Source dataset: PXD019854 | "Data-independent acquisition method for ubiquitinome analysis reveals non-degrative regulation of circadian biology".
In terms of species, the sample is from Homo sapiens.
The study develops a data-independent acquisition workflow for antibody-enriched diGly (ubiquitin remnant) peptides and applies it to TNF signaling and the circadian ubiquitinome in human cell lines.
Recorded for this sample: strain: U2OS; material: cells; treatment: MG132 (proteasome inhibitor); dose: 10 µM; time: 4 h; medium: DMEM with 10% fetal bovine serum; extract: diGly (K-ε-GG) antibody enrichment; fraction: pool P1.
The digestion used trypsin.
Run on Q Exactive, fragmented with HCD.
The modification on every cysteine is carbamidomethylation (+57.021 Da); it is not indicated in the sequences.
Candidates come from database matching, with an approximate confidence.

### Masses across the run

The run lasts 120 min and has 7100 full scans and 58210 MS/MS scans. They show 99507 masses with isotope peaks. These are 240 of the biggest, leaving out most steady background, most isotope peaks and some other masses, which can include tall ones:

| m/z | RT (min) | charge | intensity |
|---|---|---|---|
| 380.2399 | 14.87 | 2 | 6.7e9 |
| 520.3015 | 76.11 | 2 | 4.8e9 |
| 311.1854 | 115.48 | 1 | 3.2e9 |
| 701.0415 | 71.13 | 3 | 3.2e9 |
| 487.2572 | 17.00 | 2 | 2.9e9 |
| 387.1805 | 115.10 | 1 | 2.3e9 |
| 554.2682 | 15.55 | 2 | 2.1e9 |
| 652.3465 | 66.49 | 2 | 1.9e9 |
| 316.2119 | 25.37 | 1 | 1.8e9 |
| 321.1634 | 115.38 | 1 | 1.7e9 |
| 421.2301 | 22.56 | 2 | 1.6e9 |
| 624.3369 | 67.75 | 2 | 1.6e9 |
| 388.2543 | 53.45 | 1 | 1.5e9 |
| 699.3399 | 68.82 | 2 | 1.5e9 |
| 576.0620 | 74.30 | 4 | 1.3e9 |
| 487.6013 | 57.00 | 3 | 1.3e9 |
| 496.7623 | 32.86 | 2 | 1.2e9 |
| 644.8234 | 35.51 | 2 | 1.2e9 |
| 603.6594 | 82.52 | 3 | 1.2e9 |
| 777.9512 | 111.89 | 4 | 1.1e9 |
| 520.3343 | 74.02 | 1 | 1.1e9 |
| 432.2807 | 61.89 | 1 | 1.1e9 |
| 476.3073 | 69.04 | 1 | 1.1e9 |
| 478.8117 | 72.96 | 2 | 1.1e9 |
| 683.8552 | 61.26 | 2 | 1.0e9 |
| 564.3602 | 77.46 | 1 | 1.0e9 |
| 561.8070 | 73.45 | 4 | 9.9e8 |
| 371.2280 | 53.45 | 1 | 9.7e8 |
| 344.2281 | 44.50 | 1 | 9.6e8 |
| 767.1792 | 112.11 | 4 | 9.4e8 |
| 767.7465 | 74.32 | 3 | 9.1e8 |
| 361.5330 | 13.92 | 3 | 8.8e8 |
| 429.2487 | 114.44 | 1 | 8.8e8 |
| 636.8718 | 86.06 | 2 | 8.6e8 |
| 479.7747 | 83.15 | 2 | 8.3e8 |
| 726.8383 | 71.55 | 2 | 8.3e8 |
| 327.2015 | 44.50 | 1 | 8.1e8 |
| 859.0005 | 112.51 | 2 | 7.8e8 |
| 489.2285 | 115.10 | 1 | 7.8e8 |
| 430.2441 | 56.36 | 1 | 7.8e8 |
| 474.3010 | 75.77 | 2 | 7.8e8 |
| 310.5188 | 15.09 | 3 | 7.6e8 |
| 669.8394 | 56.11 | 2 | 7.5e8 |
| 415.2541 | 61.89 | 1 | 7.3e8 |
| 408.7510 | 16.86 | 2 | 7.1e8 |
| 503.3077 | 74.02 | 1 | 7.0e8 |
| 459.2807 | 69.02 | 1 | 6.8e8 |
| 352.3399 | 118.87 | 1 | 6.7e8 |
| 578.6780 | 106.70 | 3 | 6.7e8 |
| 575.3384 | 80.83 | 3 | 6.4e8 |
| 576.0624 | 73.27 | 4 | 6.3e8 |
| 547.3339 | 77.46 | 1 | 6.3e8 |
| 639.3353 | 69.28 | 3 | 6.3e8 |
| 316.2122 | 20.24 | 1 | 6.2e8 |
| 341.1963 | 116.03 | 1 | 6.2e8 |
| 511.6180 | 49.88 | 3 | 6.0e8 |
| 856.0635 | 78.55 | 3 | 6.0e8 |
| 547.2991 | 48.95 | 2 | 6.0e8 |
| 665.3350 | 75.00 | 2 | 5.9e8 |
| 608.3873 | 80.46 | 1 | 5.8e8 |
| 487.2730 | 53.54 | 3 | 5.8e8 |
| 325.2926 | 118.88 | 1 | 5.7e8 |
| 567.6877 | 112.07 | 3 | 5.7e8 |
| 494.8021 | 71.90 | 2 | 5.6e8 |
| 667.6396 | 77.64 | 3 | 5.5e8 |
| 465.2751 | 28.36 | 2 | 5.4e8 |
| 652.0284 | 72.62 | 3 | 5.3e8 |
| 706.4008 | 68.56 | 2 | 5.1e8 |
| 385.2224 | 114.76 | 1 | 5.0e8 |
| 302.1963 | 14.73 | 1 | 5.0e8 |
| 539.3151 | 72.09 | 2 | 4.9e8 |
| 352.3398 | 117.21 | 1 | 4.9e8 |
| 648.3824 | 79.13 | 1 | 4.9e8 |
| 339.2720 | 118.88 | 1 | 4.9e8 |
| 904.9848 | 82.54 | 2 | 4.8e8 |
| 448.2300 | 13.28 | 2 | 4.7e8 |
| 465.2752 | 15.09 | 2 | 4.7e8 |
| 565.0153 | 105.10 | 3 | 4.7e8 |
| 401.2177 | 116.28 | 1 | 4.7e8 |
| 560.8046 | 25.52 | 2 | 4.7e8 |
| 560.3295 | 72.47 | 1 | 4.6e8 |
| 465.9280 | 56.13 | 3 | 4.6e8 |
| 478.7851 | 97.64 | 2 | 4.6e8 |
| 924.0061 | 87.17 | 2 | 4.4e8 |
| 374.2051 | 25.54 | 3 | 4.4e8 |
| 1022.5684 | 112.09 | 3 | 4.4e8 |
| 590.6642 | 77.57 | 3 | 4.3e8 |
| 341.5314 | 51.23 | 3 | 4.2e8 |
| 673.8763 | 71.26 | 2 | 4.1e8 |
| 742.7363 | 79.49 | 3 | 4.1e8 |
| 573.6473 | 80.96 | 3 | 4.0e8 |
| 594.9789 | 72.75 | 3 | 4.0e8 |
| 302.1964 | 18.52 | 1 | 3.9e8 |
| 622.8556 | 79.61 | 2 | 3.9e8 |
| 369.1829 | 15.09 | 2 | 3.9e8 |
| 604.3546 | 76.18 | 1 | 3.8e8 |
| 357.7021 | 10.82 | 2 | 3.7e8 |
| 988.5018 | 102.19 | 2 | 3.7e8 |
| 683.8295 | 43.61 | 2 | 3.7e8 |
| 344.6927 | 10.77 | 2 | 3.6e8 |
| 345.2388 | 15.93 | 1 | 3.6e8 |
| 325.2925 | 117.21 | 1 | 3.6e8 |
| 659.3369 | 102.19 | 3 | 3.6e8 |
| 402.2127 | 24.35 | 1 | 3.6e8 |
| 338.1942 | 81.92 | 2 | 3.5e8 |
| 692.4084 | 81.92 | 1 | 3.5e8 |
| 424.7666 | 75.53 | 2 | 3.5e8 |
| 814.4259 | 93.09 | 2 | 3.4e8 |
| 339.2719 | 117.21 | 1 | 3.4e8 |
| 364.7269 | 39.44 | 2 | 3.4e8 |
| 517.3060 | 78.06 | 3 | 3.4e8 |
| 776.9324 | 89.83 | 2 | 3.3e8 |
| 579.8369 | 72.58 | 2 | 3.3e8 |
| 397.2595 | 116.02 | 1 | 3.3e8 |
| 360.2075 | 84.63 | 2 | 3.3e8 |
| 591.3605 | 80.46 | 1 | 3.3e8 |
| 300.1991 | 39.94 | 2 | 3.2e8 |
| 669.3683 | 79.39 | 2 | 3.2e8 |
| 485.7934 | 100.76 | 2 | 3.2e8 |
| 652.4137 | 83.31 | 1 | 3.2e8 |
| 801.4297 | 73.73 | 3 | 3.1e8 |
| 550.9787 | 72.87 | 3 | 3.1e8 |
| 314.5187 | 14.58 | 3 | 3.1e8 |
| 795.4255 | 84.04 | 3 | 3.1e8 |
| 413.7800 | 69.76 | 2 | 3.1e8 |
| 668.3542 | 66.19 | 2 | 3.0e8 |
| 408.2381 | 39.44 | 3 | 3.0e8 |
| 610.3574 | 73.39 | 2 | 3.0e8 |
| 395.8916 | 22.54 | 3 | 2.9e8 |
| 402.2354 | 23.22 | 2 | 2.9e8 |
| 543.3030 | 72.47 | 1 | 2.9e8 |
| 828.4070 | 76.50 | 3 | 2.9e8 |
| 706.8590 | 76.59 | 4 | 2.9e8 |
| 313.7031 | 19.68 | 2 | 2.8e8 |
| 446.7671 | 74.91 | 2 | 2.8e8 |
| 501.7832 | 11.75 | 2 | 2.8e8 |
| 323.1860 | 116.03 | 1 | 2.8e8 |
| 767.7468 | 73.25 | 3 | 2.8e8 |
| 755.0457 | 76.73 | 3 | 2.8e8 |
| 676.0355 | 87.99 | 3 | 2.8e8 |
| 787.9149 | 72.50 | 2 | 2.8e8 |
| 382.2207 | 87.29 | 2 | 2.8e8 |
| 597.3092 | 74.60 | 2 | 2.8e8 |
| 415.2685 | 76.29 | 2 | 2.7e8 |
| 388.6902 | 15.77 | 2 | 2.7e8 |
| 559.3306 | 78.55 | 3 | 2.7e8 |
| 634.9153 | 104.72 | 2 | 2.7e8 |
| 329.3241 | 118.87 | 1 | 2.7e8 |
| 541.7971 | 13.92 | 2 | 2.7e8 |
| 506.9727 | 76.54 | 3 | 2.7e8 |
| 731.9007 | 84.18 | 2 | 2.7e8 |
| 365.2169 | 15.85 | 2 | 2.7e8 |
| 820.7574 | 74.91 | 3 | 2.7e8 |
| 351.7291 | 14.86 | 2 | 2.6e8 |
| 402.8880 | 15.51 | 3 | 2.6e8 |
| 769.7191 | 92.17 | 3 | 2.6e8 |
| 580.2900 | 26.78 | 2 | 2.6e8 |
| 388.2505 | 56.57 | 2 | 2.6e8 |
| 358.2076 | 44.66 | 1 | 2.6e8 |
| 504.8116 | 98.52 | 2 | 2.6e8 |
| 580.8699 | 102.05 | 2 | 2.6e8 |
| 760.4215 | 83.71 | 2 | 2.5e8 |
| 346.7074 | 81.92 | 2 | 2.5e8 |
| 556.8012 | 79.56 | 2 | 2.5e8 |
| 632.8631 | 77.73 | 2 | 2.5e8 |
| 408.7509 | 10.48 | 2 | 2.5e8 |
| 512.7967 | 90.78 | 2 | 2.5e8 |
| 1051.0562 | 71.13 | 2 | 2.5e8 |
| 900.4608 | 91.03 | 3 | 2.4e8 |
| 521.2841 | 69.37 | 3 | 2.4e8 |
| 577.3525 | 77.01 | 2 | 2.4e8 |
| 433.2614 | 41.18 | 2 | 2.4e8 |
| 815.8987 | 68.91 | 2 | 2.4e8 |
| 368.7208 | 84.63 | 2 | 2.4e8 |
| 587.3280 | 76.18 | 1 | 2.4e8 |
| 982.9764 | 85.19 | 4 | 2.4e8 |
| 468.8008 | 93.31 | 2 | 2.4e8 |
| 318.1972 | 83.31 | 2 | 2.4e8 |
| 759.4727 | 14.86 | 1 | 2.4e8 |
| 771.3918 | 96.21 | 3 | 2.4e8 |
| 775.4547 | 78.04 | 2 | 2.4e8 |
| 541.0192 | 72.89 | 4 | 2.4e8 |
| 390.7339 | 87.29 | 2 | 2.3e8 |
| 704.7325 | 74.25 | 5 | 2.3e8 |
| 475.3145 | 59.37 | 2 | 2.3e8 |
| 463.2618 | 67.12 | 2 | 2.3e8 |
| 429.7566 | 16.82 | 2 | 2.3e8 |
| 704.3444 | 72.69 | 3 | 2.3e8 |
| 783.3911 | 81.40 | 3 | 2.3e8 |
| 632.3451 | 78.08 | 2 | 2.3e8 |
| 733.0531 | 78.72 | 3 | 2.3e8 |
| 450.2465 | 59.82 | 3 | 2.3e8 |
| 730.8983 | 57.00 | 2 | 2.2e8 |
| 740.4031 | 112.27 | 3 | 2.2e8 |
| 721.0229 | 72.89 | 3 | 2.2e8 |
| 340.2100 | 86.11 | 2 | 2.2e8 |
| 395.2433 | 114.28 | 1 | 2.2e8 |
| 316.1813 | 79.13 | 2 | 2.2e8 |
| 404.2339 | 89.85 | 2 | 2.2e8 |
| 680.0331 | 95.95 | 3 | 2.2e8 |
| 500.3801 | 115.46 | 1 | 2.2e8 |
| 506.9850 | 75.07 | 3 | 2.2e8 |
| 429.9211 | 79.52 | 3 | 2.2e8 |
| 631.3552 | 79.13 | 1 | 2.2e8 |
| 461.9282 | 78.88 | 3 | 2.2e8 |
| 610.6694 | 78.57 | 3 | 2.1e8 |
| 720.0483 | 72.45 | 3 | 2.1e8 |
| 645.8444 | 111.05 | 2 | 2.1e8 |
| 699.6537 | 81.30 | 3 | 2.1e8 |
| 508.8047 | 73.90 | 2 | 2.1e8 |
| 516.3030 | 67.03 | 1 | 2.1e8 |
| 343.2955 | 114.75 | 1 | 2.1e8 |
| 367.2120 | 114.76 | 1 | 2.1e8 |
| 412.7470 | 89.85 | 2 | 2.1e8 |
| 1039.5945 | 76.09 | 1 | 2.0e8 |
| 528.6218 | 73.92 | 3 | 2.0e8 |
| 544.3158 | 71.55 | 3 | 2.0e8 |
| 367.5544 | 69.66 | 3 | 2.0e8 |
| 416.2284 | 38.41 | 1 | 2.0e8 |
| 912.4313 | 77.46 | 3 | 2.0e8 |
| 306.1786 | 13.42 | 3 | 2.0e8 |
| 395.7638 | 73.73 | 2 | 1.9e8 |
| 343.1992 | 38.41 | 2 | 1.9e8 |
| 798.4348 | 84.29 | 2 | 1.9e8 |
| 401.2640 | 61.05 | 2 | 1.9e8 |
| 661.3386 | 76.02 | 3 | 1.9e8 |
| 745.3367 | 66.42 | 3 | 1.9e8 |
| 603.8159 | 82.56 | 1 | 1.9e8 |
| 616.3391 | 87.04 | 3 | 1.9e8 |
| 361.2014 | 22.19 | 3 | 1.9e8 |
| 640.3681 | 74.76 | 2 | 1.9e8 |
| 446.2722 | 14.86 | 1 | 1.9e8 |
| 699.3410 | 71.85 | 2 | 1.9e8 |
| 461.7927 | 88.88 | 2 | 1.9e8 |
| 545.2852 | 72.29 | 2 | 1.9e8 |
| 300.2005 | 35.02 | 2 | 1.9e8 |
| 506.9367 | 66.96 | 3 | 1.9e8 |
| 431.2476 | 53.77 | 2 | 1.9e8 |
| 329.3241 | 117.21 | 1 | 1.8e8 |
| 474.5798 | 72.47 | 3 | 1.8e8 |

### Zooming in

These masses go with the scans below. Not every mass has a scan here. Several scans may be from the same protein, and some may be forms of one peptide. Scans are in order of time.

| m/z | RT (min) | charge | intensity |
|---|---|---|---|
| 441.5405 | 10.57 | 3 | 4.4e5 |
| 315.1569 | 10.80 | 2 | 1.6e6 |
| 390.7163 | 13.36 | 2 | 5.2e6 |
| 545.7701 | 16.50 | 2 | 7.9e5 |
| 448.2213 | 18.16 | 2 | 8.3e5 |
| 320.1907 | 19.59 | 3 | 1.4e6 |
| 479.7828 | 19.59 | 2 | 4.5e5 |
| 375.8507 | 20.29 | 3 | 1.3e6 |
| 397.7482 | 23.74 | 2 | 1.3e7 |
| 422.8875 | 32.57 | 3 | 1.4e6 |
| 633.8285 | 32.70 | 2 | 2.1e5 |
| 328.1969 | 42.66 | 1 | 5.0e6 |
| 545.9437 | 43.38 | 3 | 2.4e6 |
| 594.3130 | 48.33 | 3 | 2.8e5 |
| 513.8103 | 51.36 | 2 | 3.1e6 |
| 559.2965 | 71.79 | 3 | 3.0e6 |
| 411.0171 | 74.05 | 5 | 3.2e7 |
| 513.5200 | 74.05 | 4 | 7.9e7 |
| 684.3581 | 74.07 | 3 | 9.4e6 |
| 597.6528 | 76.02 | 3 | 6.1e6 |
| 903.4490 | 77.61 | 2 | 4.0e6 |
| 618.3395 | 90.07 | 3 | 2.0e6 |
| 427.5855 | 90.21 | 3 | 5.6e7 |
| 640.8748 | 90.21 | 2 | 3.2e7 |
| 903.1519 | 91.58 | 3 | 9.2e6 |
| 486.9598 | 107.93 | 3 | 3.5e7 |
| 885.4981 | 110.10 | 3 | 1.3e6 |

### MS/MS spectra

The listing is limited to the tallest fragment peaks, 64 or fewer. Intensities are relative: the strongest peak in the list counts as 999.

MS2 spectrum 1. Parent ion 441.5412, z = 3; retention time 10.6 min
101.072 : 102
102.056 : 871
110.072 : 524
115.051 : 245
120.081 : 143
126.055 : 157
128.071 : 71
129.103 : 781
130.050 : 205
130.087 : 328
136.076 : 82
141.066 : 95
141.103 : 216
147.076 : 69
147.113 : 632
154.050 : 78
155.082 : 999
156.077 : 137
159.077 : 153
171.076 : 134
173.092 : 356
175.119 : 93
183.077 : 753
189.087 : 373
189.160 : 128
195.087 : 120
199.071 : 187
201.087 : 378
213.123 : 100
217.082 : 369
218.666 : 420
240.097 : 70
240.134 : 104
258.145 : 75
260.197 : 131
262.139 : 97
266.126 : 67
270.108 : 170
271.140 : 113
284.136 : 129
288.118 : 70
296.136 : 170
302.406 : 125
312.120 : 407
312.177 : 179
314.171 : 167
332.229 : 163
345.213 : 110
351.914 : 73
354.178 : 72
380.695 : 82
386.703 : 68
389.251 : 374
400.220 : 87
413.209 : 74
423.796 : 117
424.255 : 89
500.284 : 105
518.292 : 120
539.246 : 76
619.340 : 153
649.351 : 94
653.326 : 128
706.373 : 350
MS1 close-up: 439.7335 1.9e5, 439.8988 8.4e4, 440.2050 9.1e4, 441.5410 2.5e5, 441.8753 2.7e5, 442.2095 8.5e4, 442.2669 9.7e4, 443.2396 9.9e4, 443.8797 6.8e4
Leading candidate: EAEASESTEK[+114.0429]K
P(correct): 99%
Other candidates: none close
What each peak is: a(1) (102.056), y(1)-H2O (129.103), b(2)-H2O (183.077), y(1) (147.113), b(3)-H2O (312.120), b(2) (201.087), y(2) (389.251), a(2) (173.092), y(5) (706.373), y(1)-NH3 (130.087), internal EAS-H2O (270.108), y(4) (619.340), y(3) (518.292), y(3)-H2O (500.284), internal EAS (288.118)

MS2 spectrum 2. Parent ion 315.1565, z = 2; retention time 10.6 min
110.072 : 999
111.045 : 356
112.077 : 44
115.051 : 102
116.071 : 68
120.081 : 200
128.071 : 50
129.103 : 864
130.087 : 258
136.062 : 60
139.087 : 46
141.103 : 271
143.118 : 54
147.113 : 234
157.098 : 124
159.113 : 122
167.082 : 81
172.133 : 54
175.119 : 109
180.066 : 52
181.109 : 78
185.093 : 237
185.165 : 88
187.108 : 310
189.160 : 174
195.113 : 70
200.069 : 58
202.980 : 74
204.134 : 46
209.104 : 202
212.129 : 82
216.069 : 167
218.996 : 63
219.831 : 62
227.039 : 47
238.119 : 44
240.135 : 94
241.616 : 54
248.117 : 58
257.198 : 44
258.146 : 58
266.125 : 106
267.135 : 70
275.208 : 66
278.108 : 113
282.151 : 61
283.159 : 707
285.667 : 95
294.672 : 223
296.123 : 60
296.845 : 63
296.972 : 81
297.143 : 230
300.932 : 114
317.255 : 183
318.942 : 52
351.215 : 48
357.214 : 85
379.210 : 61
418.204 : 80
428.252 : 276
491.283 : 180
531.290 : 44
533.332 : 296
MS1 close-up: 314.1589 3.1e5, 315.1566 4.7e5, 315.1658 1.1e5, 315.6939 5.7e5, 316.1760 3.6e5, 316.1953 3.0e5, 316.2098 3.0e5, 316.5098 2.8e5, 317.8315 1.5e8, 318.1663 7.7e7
Leading candidate: no reliable match

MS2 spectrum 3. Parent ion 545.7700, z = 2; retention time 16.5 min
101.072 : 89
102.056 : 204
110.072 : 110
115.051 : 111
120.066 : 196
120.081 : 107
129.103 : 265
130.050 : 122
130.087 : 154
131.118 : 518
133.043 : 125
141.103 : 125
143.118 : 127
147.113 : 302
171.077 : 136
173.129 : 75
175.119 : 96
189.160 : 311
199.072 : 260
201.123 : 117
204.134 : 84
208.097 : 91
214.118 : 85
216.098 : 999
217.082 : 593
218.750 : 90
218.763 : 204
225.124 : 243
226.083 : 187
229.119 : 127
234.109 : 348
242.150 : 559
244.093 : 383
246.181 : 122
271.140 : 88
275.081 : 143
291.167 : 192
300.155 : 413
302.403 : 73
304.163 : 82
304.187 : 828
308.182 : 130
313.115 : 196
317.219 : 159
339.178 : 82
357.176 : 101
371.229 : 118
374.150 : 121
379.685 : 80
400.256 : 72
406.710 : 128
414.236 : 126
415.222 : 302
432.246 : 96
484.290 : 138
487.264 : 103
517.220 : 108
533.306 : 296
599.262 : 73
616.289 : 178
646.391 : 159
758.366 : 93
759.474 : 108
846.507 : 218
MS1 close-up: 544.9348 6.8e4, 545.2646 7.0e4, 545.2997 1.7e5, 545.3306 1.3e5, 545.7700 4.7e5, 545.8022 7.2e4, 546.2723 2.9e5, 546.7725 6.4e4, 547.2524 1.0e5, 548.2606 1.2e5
Leading candidate: no reliable match

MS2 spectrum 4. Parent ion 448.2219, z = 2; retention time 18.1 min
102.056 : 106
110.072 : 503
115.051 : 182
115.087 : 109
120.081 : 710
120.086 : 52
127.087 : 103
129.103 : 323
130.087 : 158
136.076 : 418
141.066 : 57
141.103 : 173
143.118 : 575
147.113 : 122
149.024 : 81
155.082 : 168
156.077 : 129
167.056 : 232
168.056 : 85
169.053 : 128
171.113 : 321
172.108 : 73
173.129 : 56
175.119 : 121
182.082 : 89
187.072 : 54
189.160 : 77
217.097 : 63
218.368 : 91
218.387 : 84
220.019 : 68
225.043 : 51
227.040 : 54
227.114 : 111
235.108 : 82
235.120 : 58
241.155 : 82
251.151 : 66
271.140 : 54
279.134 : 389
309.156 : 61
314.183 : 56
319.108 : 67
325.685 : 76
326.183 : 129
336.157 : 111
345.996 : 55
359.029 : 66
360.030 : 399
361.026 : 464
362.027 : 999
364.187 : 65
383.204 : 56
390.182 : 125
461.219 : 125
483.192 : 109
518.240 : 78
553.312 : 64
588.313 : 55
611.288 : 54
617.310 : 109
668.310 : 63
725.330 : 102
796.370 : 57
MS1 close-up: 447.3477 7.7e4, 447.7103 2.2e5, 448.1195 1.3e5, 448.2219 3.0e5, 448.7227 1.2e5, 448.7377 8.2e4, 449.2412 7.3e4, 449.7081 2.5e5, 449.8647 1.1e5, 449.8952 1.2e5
Leading candidate: VAK[+114.0429]M[+15.9949]GPY
P(correct): 99%
Other candidates: none close
What each peak is: a(2) (143.118), Imm-Y (136.076), y(2) (279.134), b(2) (171.113), internal AK[+114.0429]M[+15.9949] (461.219), y(3) (336.157), b(5) (617.310), y(4) (483.192), y(5) (725.330), y(1) (182.082), internal AK[+114.0429]M[+15.9949]G (518.240), b(5)-CH4SO (553.312), b(5) 2+ (309.156), y(6) (796.370)

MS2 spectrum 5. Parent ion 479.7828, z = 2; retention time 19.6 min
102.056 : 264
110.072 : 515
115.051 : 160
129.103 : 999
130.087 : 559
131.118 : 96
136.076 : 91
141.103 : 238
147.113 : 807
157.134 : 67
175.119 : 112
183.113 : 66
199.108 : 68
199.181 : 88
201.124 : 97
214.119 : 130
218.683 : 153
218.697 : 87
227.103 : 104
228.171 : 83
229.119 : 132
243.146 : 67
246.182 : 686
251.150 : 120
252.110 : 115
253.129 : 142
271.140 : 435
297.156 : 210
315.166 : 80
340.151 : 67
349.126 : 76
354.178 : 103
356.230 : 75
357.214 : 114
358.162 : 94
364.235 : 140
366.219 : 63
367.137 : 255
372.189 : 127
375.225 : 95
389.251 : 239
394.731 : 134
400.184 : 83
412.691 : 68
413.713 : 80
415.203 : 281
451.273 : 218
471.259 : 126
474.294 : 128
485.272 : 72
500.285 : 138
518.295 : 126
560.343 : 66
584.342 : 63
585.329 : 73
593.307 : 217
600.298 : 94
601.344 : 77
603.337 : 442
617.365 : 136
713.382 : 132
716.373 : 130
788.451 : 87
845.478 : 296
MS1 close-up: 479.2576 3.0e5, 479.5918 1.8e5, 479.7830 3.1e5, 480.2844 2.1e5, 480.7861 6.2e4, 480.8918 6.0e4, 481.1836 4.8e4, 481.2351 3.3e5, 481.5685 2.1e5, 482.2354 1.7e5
Leading candidate: IK[+114.0429]EVEVK
P(correct): 99%
Other candidates: none close
What each peak is: y(1)-H2O (129.103), y(1) (147.113), y(2) (246.182), y(1)-NH3 (130.087), y(5) (603.337), y(6) (845.478), Imm-E (102.056), b(5) (713.382), y(4) (474.294), internal K[+114.0429]EV (471.259), y(3)-H2O (357.214), y(3) (375.225), internal K[+114.0429]EVE (600.298), internal EVE (358.162), y(2)-H2O (228.171), b(2) (356.230), y(5)-H2O (585.329), b(3) (485.272), internal EVE-H2O (340.151), b(4) (584.342)

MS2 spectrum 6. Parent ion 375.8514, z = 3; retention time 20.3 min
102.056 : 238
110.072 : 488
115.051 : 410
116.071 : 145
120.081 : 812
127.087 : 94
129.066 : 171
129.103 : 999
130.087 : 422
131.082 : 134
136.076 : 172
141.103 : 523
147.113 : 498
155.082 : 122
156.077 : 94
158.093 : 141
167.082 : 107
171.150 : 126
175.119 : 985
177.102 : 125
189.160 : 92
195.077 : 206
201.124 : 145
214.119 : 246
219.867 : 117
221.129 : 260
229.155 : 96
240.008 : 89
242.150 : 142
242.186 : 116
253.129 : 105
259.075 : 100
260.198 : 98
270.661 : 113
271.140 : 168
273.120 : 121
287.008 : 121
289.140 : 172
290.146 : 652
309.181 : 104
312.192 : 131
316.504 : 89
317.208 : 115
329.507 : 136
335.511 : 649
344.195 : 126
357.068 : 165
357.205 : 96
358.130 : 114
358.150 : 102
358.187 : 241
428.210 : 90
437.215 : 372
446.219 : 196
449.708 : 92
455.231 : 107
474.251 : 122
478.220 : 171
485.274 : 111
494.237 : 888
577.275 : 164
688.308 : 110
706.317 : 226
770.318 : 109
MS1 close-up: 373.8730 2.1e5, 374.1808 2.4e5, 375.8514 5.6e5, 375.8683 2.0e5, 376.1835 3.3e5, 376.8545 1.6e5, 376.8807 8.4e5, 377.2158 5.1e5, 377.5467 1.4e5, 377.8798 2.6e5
Leading candidate: LK[+114.0429]EM[+15.9949]GFDR
P(correct): 99%
Other candidates: none close
What each peak is: y(1) (175.119), y(4) (494.237), Imm-F (120.081), y(2) (290.146), y(3) (437.215), Imm-E (102.056), y(6)-CH4SO (706.317), y(5)-CH4SO (577.275), y(1)-NH3 (158.093), y(2)-NH3 (273.120), b(3) (485.274), y(6) (770.318)

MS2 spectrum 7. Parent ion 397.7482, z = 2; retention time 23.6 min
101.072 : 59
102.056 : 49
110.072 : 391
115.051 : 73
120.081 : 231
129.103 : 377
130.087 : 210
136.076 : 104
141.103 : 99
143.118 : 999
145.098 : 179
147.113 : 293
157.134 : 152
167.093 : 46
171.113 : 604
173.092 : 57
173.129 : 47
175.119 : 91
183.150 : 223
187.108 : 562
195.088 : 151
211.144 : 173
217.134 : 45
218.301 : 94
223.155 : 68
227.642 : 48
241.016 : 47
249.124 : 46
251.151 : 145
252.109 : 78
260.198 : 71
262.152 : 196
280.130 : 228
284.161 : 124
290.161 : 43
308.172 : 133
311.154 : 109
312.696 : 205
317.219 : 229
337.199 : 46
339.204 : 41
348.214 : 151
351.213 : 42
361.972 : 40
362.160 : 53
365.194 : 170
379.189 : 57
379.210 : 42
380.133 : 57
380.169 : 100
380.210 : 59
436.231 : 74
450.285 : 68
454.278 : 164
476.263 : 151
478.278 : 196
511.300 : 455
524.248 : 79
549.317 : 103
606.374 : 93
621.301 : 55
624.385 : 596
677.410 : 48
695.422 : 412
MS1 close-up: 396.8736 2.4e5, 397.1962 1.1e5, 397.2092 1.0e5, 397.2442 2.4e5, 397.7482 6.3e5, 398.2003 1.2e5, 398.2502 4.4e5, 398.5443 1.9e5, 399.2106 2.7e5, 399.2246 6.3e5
Leading candidate: VALGHGLK
P(correct): 98%
Other candidates: none close
What each peak is: a(2) (143.118), b(2) (171.113), y(6) (624.385), y(5) (511.300), y(7) (695.422), Imm-H (110.072), y(1)-H2O (129.103), y(1) (147.113), y(3) (317.219), y(1)-NH3 (130.087), y(6) 2+ (312.696), b(5) (478.278), internal LGHG (365.194), y(4) (454.278), y(7) 2+ (348.214), internal GH (195.088), internal LGH (308.172), internal GHG (252.109), y(2) (260.198), a(5) (450.285), y(4) 2+ (227.642), internal GH-CO (167.093), internal ALGH (379.210)

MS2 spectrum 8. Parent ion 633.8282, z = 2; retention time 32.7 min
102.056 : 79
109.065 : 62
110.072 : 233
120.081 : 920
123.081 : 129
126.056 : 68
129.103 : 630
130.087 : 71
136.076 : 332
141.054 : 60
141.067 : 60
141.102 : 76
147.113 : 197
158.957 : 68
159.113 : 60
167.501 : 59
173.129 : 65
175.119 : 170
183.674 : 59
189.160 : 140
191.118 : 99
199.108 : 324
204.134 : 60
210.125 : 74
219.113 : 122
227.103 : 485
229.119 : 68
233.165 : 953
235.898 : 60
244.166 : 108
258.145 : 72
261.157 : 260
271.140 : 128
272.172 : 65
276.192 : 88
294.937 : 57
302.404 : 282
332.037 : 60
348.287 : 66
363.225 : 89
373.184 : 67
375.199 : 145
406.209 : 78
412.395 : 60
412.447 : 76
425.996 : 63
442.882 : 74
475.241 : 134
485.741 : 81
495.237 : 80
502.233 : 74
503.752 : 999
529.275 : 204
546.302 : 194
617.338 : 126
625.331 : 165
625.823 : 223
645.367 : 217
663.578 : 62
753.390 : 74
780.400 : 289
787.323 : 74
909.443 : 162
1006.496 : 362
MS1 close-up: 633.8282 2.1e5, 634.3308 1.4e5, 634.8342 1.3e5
Leading candidate: LFPEYK[+114.0429]NNK
P(correct): 99%
Other candidates: none close
What each peak is: b(7) 2+ (503.752), a(2) (233.165), Imm-F (120.081), y(1)-H2O (129.103), internal PE (227.103), b(7) (1006.496), Imm-Y (136.076), internal PE-CO (199.108), y(5) (780.400), b(2) (261.157), y(1) (147.113), y(6) (909.443), y(3) (375.199), y(4) (617.338), b(7)-NH3 2+ (495.237), Imm-E (102.056), internal YK[+114.0429] (406.209), y(1)-NH3 (130.087)

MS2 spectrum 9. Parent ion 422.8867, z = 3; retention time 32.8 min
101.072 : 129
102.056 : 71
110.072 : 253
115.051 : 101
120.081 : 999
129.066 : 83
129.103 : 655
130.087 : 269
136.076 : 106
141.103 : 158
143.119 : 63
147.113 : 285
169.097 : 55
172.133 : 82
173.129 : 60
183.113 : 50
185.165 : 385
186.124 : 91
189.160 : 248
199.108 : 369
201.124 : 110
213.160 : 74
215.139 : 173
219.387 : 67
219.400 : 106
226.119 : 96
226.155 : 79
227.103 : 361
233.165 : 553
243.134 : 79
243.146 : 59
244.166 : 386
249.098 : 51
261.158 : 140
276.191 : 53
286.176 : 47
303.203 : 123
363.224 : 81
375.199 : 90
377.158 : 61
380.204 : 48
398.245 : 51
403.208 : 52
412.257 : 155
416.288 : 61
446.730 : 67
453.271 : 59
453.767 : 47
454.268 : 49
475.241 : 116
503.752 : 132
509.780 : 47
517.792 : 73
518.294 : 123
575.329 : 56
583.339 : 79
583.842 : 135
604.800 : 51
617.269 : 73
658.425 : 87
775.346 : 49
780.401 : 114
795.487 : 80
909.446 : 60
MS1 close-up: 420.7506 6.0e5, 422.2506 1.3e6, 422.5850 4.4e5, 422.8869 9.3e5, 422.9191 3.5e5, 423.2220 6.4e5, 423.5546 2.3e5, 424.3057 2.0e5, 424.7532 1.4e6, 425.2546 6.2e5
Same neutral mass as scan 8, in a different charge state and at about the same time. Shared peaks include scan 8's b(2), b(7) 2+, y(1), y(3), y(5) and y(6).
Leading candidate: LFPEYK[+114.0429]NNK
P(correct): 99%
Other candidates: none close
What each peak is: Imm-F (120.081), y(1)-H2O (129.103), a(2) (233.165), y(1) (147.113), y(1)-NH3 (130.087), b(2) (261.158), b(7) 2+ (503.752), y(5) (780.401), Imm-Y (136.076), y(3) (375.199), Imm-E (102.056), b(6) 2+ (446.730), y(6) (909.446), b(2)-H2O (243.146)

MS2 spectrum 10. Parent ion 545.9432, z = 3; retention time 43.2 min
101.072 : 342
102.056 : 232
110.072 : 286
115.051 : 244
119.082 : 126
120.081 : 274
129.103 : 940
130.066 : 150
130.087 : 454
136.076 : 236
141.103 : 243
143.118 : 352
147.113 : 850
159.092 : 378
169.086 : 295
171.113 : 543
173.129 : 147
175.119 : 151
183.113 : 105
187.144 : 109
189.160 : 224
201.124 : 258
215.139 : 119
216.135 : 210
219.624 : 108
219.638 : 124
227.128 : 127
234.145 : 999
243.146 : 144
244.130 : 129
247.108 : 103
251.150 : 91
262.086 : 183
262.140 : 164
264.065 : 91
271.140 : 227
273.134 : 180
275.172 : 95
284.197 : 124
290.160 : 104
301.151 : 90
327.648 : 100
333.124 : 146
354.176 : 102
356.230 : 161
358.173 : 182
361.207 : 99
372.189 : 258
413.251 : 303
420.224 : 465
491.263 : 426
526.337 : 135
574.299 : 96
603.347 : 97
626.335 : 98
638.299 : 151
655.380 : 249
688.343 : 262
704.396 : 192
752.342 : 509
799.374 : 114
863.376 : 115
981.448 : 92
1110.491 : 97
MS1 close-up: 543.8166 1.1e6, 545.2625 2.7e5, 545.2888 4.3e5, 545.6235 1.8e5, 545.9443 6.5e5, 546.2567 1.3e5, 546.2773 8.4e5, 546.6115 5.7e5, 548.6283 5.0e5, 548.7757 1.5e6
Leading candidate: LGLK[+114.0429]ETQNM[+15.9949]AWSK
P(correct): 99%
Other candidates: none close
What each peak is: y(2) (234.145), y(1)-H2O (129.103), y(1) (147.113), b(2) (171.113), y(6) (752.342), y(3) (420.224), y(1)-NH3 (130.087), y(4) (491.263), Imm-W (159.092), a(2) (143.118), Imm-Q (101.072), internal GLK[+114.0429] (413.251), y(6)-CH4SO (688.343), internal K[+114.0429]E (372.189), b(5) (655.380), Imm-E (102.056), y(2)-H2O (216.135), internal NM[+15.9949] (262.086), internal LK[+114.0429] (356.230), y(5) (638.299), internal NM[+15.9949]A (333.124), b(4) (526.337), b(3) (284.197), y(7)-NH3 (863.376), internal K[+114.0429]E-H2O (354.176), y(9) (1110.491), y(5)-CH4SO (574.299), y(8) (981.448)

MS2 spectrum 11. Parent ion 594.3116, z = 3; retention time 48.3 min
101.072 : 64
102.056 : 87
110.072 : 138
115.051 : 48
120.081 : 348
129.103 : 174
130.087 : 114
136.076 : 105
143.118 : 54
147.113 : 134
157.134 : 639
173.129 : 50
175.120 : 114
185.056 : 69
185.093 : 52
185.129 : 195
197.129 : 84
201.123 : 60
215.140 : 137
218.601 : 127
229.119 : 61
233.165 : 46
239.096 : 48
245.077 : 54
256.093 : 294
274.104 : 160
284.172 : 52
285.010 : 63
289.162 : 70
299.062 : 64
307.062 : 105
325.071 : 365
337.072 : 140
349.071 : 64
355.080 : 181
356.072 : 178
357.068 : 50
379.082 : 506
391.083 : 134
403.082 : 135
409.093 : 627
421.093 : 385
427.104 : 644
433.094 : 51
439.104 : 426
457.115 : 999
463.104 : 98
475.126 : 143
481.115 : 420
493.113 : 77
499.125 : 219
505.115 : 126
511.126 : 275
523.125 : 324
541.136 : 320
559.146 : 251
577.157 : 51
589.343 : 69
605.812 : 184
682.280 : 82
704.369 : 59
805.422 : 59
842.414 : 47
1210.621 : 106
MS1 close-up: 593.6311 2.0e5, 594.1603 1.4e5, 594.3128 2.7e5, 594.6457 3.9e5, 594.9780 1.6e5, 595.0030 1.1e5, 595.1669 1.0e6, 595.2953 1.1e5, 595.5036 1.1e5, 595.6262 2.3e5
Leading candidate: AIDSALPSALSK[+114.0429]NDHK
P(correct): 90%
Other candidates: none close
What each peak is: a(2) (157.134), b(2) (185.129), y(10) 2+ (605.812), y(1)-H2O (129.103), Imm-H (110.072), y(1) (147.113), y(1)-NH3 (130.087), y(10) (1210.621), y(2) (284.172), y(6) (842.414)

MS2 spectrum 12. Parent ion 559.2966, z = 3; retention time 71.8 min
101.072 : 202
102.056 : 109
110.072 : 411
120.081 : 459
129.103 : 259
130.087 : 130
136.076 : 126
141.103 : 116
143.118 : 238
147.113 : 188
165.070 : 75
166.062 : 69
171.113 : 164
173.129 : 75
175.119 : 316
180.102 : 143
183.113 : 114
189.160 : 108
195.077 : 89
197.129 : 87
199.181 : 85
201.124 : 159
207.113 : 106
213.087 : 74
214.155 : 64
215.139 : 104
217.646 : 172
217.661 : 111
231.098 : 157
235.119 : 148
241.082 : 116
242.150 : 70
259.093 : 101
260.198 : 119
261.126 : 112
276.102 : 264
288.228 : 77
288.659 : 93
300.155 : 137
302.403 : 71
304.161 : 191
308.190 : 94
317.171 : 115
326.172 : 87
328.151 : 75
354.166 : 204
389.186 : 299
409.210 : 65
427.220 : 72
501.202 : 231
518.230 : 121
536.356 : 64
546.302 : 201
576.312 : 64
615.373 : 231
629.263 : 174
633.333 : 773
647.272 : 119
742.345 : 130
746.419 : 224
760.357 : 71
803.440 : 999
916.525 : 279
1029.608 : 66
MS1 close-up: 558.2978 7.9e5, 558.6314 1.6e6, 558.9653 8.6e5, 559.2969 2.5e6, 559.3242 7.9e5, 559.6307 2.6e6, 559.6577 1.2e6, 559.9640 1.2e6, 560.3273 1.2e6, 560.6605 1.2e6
Leading candidate: EELM[+15.9949]QLLGLSK[+114.0429]ER
P(correct): 99%
Other candidates: none close
What each peak is: y(6) (803.440), y(4) (633.333), y(1) (175.119), internal LM[+15.9949]Q (389.186), y(7) (916.525), internal M[+15.9949]Q (276.102), internal LG-CO (143.118), b(4)-H2O (501.202), y(5) (746.419), b(3)-H2O (354.166), Imm-Q (101.072), y(3) (546.302), y(2) (304.161), b(5)-H2O (629.263), internal LG (171.113), internal LS (201.124), a(2) (231.098), b(6)-H2O (742.345), internal ELM[+15.9949]Q (518.230), b(5) (647.272), b(2)-H2O (241.082), y(4) 2+ (317.171), internal LS-H2O (183.113), internal LM[+15.9949] (261.126), a(1) (102.056), b(2) (259.093), internal LS-CO (173.129), b(6) (760.357), internal QL (242.150), y(8) (1029.608), internal QL-CO (214.155)

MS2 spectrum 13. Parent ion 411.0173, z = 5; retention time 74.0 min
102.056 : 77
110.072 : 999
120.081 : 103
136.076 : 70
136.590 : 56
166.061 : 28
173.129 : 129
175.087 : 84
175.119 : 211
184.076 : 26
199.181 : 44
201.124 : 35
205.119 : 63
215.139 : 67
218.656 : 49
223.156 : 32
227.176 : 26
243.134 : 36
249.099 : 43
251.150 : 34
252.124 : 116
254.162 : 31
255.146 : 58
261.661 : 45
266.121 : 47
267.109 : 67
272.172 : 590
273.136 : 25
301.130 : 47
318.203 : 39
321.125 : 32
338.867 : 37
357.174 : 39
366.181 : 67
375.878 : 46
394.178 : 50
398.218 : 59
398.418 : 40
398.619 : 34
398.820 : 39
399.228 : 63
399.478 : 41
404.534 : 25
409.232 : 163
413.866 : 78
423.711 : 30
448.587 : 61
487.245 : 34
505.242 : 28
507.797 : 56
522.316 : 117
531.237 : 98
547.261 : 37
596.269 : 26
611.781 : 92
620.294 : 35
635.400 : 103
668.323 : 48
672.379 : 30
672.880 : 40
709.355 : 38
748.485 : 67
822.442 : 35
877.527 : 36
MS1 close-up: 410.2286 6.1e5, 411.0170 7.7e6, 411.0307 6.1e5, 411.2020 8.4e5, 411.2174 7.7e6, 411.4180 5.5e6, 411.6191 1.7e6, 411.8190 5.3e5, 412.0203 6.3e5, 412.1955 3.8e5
Leading candidate: M[+15.9949]FYHISLEHEILLHPR
P(correct): 99%
Other candidates: none close
What each peak is: Imm-H (110.072), y(2) (272.172), y(1) (175.119), y(3) (409.232), internal IS-CO (173.129), y(4) (522.316), y(5) (635.400), Imm-F (120.081), b(4)-CH4SO (531.237), Imm-E (102.056), Imm-Y (136.076), internal LE-CO (215.139), y(6) (748.485), internal EH (267.109), y(3) 2+ (205.119), y(11) 3+ (448.587), precursor-CH4SO 5+ (398.218), y(2)-NH3 (255.146), y(2) 2+ (136.590), y(8) 2+ (507.797), b(3)-CH4SO (394.178), internal YH (301.130), y(4) 2+ (261.661), internal IL-CO (199.181), internal EH-H2O (249.099), precursor-CH4SO 5+ iso1 (398.418), y(11) 2+ iso1 (672.880), y(5) 2+ (318.203), precursor-CH4SO 5+ iso3 (398.820), y(8) 3+ (338.867), y(7) (877.527), internal LE (243.134), internal IS (201.124), precursor-CH4SO 5+ iso2 (398.619), internal HI (251.150), internal HI-CO (223.156), y(2)-H2O (254.162), y(11) 2+ (672.379), internal IL (227.176), internal YH-CO (273.136)

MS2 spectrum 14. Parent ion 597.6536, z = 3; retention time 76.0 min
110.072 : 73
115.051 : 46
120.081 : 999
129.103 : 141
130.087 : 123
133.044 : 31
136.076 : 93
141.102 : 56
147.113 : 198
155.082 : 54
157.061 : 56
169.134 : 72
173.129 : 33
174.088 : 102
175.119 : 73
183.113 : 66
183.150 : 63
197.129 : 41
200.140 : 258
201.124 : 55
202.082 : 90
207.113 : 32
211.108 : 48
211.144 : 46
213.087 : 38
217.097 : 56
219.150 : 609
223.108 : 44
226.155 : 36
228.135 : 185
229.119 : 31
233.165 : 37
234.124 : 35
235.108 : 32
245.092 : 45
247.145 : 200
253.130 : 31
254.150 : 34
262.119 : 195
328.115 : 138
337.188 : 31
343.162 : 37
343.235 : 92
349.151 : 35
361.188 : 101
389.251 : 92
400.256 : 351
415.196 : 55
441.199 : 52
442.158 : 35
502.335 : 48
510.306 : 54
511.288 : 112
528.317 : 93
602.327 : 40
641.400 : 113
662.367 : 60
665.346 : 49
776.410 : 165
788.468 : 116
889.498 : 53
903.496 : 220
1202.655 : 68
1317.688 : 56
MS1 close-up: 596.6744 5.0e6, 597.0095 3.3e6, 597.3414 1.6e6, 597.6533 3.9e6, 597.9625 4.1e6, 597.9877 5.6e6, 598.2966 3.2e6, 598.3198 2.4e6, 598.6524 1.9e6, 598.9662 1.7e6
Leading candidate: VFNLDGK[+114.0429]DFLQGPVK
P(correct): 99%
Other candidates: none close
What each peak is: Imm-F (120.081), a(2) (219.150), y(4) (400.256), internal NL-CO (200.140), y(8) (903.496), b(2) (247.145), y(1) (147.113), internal FN (262.119), internal NL (228.135), y(1)-H2O (129.103), y(1)-NH3 (130.087), y(7) (788.468), y(6) (641.400), y(5)-NH3 (511.288), b(3) (361.188), y(5) (528.317), y(3) (343.235), internal PV-CO (169.134), y(10) (1202.655), y(11) (1317.688), internal DGK[+114.0429] (415.196), internal LD-CO (201.124), internal GP (155.082), internal PV (197.129), internal NLD (343.162), internal FN-CO (234.124), internal GPV (254.150), internal LD (229.119)

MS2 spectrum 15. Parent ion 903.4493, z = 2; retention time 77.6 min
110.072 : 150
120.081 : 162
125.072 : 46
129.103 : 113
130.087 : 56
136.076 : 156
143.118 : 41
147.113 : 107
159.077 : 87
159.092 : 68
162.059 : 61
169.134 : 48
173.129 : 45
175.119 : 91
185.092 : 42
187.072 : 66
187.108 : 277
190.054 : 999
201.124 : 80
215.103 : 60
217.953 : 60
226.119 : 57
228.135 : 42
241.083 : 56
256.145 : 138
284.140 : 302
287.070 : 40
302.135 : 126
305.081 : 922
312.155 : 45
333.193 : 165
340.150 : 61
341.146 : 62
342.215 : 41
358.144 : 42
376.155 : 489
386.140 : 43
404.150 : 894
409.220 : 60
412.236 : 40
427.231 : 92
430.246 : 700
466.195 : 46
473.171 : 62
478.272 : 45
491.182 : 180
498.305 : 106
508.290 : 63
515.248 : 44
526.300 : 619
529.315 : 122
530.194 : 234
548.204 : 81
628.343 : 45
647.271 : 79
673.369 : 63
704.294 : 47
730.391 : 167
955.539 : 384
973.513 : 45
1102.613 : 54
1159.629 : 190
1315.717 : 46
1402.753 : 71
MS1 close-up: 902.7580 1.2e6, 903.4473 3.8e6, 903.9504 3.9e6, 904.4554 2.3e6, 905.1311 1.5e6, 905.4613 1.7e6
Leading candidate: [+42.0106]-M[+15.9949]DVSGVGFPSK[+114.0429]VPWK
P(correct): 99%
Other candidates: none close
What each peak is: b(1) (190.054), b(2) (305.081), b(3) (404.150), y(3) (430.246), internal PSK[+114.0429]V (526.300), a(3) (376.155), y(7) (955.539), internal PW (284.140), internal VS (187.108), b(5)-H2O (530.194), y(9) (1159.629), b(4) (491.182), y(2) (333.193), Imm-F (120.081), internal PW-CO (256.145), internal DVS (302.135), y(4) (529.315), y(1)-H2O (129.103), y(1) (147.113), internal PSK[+114.0429] (427.231), b(5) (548.204), b(6) (647.271), y(12) (1402.753), Imm-W (159.092), b(4)-H2O (473.171), a(1) (162.059), b(3)-CH4SO (340.150), internal PSK[+114.0429]-H2O (409.220), internal DV (215.103), y(1)-NH3 (130.087), b(2)-CH4SO (241.083), y(8) (1102.613), b(7) (704.294), y(11) (1315.717), y(7) 2+ (478.272), b(3)-H2O (386.140), internal PS (185.092), internal K[+114.0429]V (342.215), y(3)-H2O (412.236), b(2)-H2O (287.070)

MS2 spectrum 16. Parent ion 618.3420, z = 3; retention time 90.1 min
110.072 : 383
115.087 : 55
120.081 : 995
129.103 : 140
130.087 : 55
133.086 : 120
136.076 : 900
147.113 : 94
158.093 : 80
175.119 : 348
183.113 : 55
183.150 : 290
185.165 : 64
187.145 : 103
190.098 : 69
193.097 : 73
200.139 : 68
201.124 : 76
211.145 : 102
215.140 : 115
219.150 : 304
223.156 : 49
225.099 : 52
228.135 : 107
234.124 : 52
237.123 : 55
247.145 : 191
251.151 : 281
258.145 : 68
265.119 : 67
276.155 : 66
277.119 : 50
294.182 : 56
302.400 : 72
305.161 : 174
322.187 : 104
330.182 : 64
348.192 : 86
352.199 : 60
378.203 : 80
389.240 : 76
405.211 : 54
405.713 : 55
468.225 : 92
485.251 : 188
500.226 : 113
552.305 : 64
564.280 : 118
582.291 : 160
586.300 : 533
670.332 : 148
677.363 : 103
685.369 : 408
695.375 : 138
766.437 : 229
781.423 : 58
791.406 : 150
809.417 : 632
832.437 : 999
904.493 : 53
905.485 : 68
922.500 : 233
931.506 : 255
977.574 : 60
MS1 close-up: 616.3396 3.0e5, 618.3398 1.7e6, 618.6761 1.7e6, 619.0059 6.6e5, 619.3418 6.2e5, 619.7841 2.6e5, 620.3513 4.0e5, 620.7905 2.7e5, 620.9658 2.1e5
Leading candidate: LHTETLNIVFVTYFR
P(correct): 90%
Other candidates: none close
What each peak is: y(6) (832.437), Imm-F (120.081), Imm-Y (136.076), b(7) (809.417), y(4) (586.300), y(5) (685.369), Imm-H (110.072), y(1) (175.119), internal VF-CO (219.150), b(2) (251.151), y(7) (931.506), b(8) (922.500), internal VF (247.145), y(3) (485.251), y(2)-NH3 (305.161), b(5) (582.291), b(7)-H2O (791.406), b(6) (695.375), b(5)-H2O (564.280), internal TL (215.140), internal LN (228.135), y(2) (322.187), internal TL-CO (187.145), b(6)-H2O (677.363), y(3)-NH3 (468.225), b(6) 2+ (348.192), y(1)-NH3 (158.093), internal VT (201.124), internal LN-CO (200.139), internal TY (265.119), b(3) (352.199), a(7) (781.423), internal VT-H2O (183.113), b(7) 2+ iso1 (405.713), internal TY-CO (237.123), b(7) 2+ (405.211), b(8)-H2O (904.493), a(2) (223.156)

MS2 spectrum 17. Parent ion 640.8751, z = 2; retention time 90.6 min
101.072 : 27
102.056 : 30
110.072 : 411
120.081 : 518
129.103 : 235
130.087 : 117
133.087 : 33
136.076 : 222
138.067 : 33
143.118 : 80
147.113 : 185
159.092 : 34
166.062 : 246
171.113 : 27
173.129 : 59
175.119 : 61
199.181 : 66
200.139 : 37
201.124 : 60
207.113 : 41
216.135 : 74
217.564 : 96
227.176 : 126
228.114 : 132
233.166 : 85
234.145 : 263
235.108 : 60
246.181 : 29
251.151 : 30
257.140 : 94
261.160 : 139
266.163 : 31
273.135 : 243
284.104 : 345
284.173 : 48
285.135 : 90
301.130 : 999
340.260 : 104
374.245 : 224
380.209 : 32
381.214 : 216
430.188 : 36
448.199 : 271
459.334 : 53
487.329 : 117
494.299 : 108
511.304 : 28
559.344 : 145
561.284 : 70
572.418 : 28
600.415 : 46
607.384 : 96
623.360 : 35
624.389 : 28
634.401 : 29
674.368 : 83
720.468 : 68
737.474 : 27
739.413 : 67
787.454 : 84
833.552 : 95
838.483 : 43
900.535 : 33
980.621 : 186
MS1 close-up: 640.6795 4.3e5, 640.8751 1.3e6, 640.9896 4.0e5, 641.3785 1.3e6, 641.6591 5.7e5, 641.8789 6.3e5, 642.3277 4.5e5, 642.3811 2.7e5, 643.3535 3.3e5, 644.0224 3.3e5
Leading candidate: YHFLILLFSK
P(correct): 99%
Other candidates: none close
What each peak is: b(2) (301.130), Imm-F (120.081), Imm-H (110.072), b(3) (448.199), y(2) (234.145), a(2) (273.135), y(1)-H2O (129.103), internal FLI (374.245), Imm-Y (136.076), y(3) (381.214), y(8) (980.621), y(1) (147.113), y(9) 2+ (559.344), internal FL (261.160), internal LI (227.176), internal FLIL (487.329), y(1)-NH3 (130.087), y(4) (494.299), internal LIL (340.260), y(5) (607.384), y(7) (833.552), internal HF-CO (257.140), internal HF (285.135), internal FL-CO (233.166), b(6) (787.454), b(5) (674.368), y(2)-H2O (216.135), b(4) (561.284), y(6) (720.468), internal LI-CO (199.181), internal FS (235.108), internal FS-CO (207.113), b(3)-H2O (430.188), b(7) (900.535), internal HFLI (511.304)

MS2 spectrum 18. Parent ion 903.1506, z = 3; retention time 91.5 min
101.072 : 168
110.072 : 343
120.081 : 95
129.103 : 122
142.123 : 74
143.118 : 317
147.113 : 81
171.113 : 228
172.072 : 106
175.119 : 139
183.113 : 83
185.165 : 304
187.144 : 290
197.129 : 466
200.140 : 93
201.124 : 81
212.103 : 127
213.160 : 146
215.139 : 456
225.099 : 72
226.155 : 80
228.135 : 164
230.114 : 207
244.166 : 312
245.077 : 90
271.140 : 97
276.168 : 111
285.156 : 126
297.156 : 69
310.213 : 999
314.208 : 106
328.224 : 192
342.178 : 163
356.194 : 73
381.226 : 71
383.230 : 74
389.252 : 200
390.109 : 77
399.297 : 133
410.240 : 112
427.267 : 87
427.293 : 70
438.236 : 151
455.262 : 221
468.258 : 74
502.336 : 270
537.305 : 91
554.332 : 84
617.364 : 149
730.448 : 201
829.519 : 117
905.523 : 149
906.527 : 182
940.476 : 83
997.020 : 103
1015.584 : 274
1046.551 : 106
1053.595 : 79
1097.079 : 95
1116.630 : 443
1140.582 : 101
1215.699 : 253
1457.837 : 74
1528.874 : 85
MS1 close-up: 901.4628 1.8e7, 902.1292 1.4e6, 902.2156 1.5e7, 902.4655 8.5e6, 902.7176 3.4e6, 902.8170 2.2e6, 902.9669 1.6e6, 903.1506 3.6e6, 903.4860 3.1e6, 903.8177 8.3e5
Leading candidate: ITLVSSGSGTM[+15.9949]GAAK[+114.0429]VTGEVLDILTR picked at isotope +1
P(correct): 99%
Other candidates: none close
What each peak is: b(3)-H2O (310.213), b(2)-H2O (197.129), b(2) (215.139), y(10) (1116.630), internal LV-CO (185.165), a(2) (187.144), y(9) (1015.584), y(4) (502.336), y(11) (1215.699), y(6) (730.448), y(3) (389.252), b(3) (328.224), y(5) (617.364), internal LV (213.160), y(1) (175.119), a(4) (399.297), y(7) (829.519), y(2) (276.168), internal TLV (314.208), y(22) 2+ (1140.582), y(13) (1528.874), internal VT-H2O (183.113), internal VT (201.124), y(12) (1457.837), b(4) (427.293)

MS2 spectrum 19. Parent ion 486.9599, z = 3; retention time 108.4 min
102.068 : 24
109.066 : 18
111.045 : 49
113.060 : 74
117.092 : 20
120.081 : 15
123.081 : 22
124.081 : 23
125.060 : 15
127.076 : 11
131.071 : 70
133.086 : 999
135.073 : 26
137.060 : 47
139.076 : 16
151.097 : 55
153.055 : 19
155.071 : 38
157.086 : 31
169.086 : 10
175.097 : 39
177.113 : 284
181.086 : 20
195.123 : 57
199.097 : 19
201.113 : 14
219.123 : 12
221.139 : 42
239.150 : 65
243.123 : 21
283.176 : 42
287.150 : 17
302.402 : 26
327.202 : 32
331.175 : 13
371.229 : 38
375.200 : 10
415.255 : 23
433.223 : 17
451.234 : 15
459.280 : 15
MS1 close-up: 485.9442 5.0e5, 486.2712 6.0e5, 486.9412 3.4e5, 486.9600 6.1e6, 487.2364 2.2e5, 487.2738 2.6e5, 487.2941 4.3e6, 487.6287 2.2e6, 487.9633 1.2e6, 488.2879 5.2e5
Leading candidate: no confident match

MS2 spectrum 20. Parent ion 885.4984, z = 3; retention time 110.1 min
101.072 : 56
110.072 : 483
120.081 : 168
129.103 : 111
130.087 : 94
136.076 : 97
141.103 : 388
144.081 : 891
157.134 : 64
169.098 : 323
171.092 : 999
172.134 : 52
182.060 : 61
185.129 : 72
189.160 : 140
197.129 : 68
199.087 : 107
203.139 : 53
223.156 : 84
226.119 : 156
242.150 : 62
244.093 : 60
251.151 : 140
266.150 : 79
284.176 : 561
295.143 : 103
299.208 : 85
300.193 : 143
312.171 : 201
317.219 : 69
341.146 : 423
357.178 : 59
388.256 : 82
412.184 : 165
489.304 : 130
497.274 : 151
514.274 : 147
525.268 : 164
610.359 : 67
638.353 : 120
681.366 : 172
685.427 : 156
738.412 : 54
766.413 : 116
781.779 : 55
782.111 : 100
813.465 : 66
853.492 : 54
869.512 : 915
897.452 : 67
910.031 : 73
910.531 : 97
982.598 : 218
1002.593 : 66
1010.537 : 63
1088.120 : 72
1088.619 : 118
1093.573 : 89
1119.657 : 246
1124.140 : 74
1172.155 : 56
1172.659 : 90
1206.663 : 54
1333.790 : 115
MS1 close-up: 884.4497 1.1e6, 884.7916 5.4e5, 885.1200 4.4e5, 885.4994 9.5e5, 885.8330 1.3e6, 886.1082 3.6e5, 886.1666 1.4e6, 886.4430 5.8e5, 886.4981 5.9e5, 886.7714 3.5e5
Leading candidate: unassigned

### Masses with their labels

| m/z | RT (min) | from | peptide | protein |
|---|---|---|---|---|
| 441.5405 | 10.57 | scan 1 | EAEASESTEK[+114.0429]K | NOC3L |
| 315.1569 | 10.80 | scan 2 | no label | - |
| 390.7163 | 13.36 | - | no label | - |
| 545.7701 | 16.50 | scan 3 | no label | - |
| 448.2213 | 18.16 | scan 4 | VAK[+114.0429]M[+15.9949]GPY | NADSYN1 |
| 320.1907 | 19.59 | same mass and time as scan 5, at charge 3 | IK[+114.0429]EVEVK | NOC3L |
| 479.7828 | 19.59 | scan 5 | IK[+114.0429]EVEVK | NOC3L |
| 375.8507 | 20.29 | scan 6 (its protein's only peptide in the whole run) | LK[+114.0429]EM[+15.9949]GFDR | DYNLT2B (rests on one peptide) |
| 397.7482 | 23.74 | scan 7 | VALGHGLK | SSRP1 |
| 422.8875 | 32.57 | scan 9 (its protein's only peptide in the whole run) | LFPEYK[+114.0429]NNK | CTSA (rests on one peptide) |
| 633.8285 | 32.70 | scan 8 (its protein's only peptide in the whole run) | LFPEYK[+114.0429]NNK | CTSA (rests on one peptide) |
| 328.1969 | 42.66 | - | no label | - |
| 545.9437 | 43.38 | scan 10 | LGLK[+114.0429]ETQNM[+15.9949]AWSK | TIMM23 (or a close relative) |
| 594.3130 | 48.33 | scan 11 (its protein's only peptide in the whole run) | AIDSALPSALSK[+114.0429]NDHK | CEP126 (rests on one peptide) |
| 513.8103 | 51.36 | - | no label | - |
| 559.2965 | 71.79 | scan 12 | EELM[+15.9949]QLLGLSK[+114.0429]ER | TRMT5 |
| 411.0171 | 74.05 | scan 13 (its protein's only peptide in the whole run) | M[+15.9949]FYHISLEHEILLHPR | POLR2G (rests on one peptide) |
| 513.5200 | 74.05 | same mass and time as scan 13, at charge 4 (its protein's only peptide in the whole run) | M[+15.9949]FYHISLEHEILLHPR | POLR2G (rests on one peptide) |
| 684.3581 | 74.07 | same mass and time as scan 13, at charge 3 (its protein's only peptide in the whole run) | M[+15.9949]FYHISLEHEILLHPR | POLR2G (rests on one peptide) |
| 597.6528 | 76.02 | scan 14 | VFNLDGK[+114.0429]DFLQGPVK | TRMT5 |
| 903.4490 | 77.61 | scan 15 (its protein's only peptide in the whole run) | [+42.0106]-M[+15.9949]DVSGVGFPSK[+114.0429]VPWK | AFMID (rests on one peptide) |
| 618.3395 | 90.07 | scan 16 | LHTETLNIVFVTYFR | NOC3L |
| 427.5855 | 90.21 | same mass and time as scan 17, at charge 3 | YHFLILLFSK | SSRP1 |
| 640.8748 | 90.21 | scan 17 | YHFLILLFSK | SSRP1 |
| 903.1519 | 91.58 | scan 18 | ITLVSSGSGTM[+15.9949]GAAK[+114.0429]VTGEVLDILTR picked at isotope +1 | FLOT1 |
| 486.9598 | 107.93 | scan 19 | no label | - |
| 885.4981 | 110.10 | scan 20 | no label | - |

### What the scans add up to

- Scans 1, 5 and 16: 3 peptides of Nucleolar complex protein 3 homolog (NOC3L, Q8WTT2). These scans cover residues 429-435, 477-487 and 490-504 of its 800 residues.
- Scans 7 and 17: 2 peptides of FACT complex subunit SSRP1 (SSRP1, Q08945). These scans cover residues 56-63 and 270-279 of its 709 residues.
- Scans 12 and 14: 2 peptides of tRNA (guanine(37)-N(1))-methyltransferase (TRMT5, Q32P41). These scans cover residues 351-378 of its 509 residues.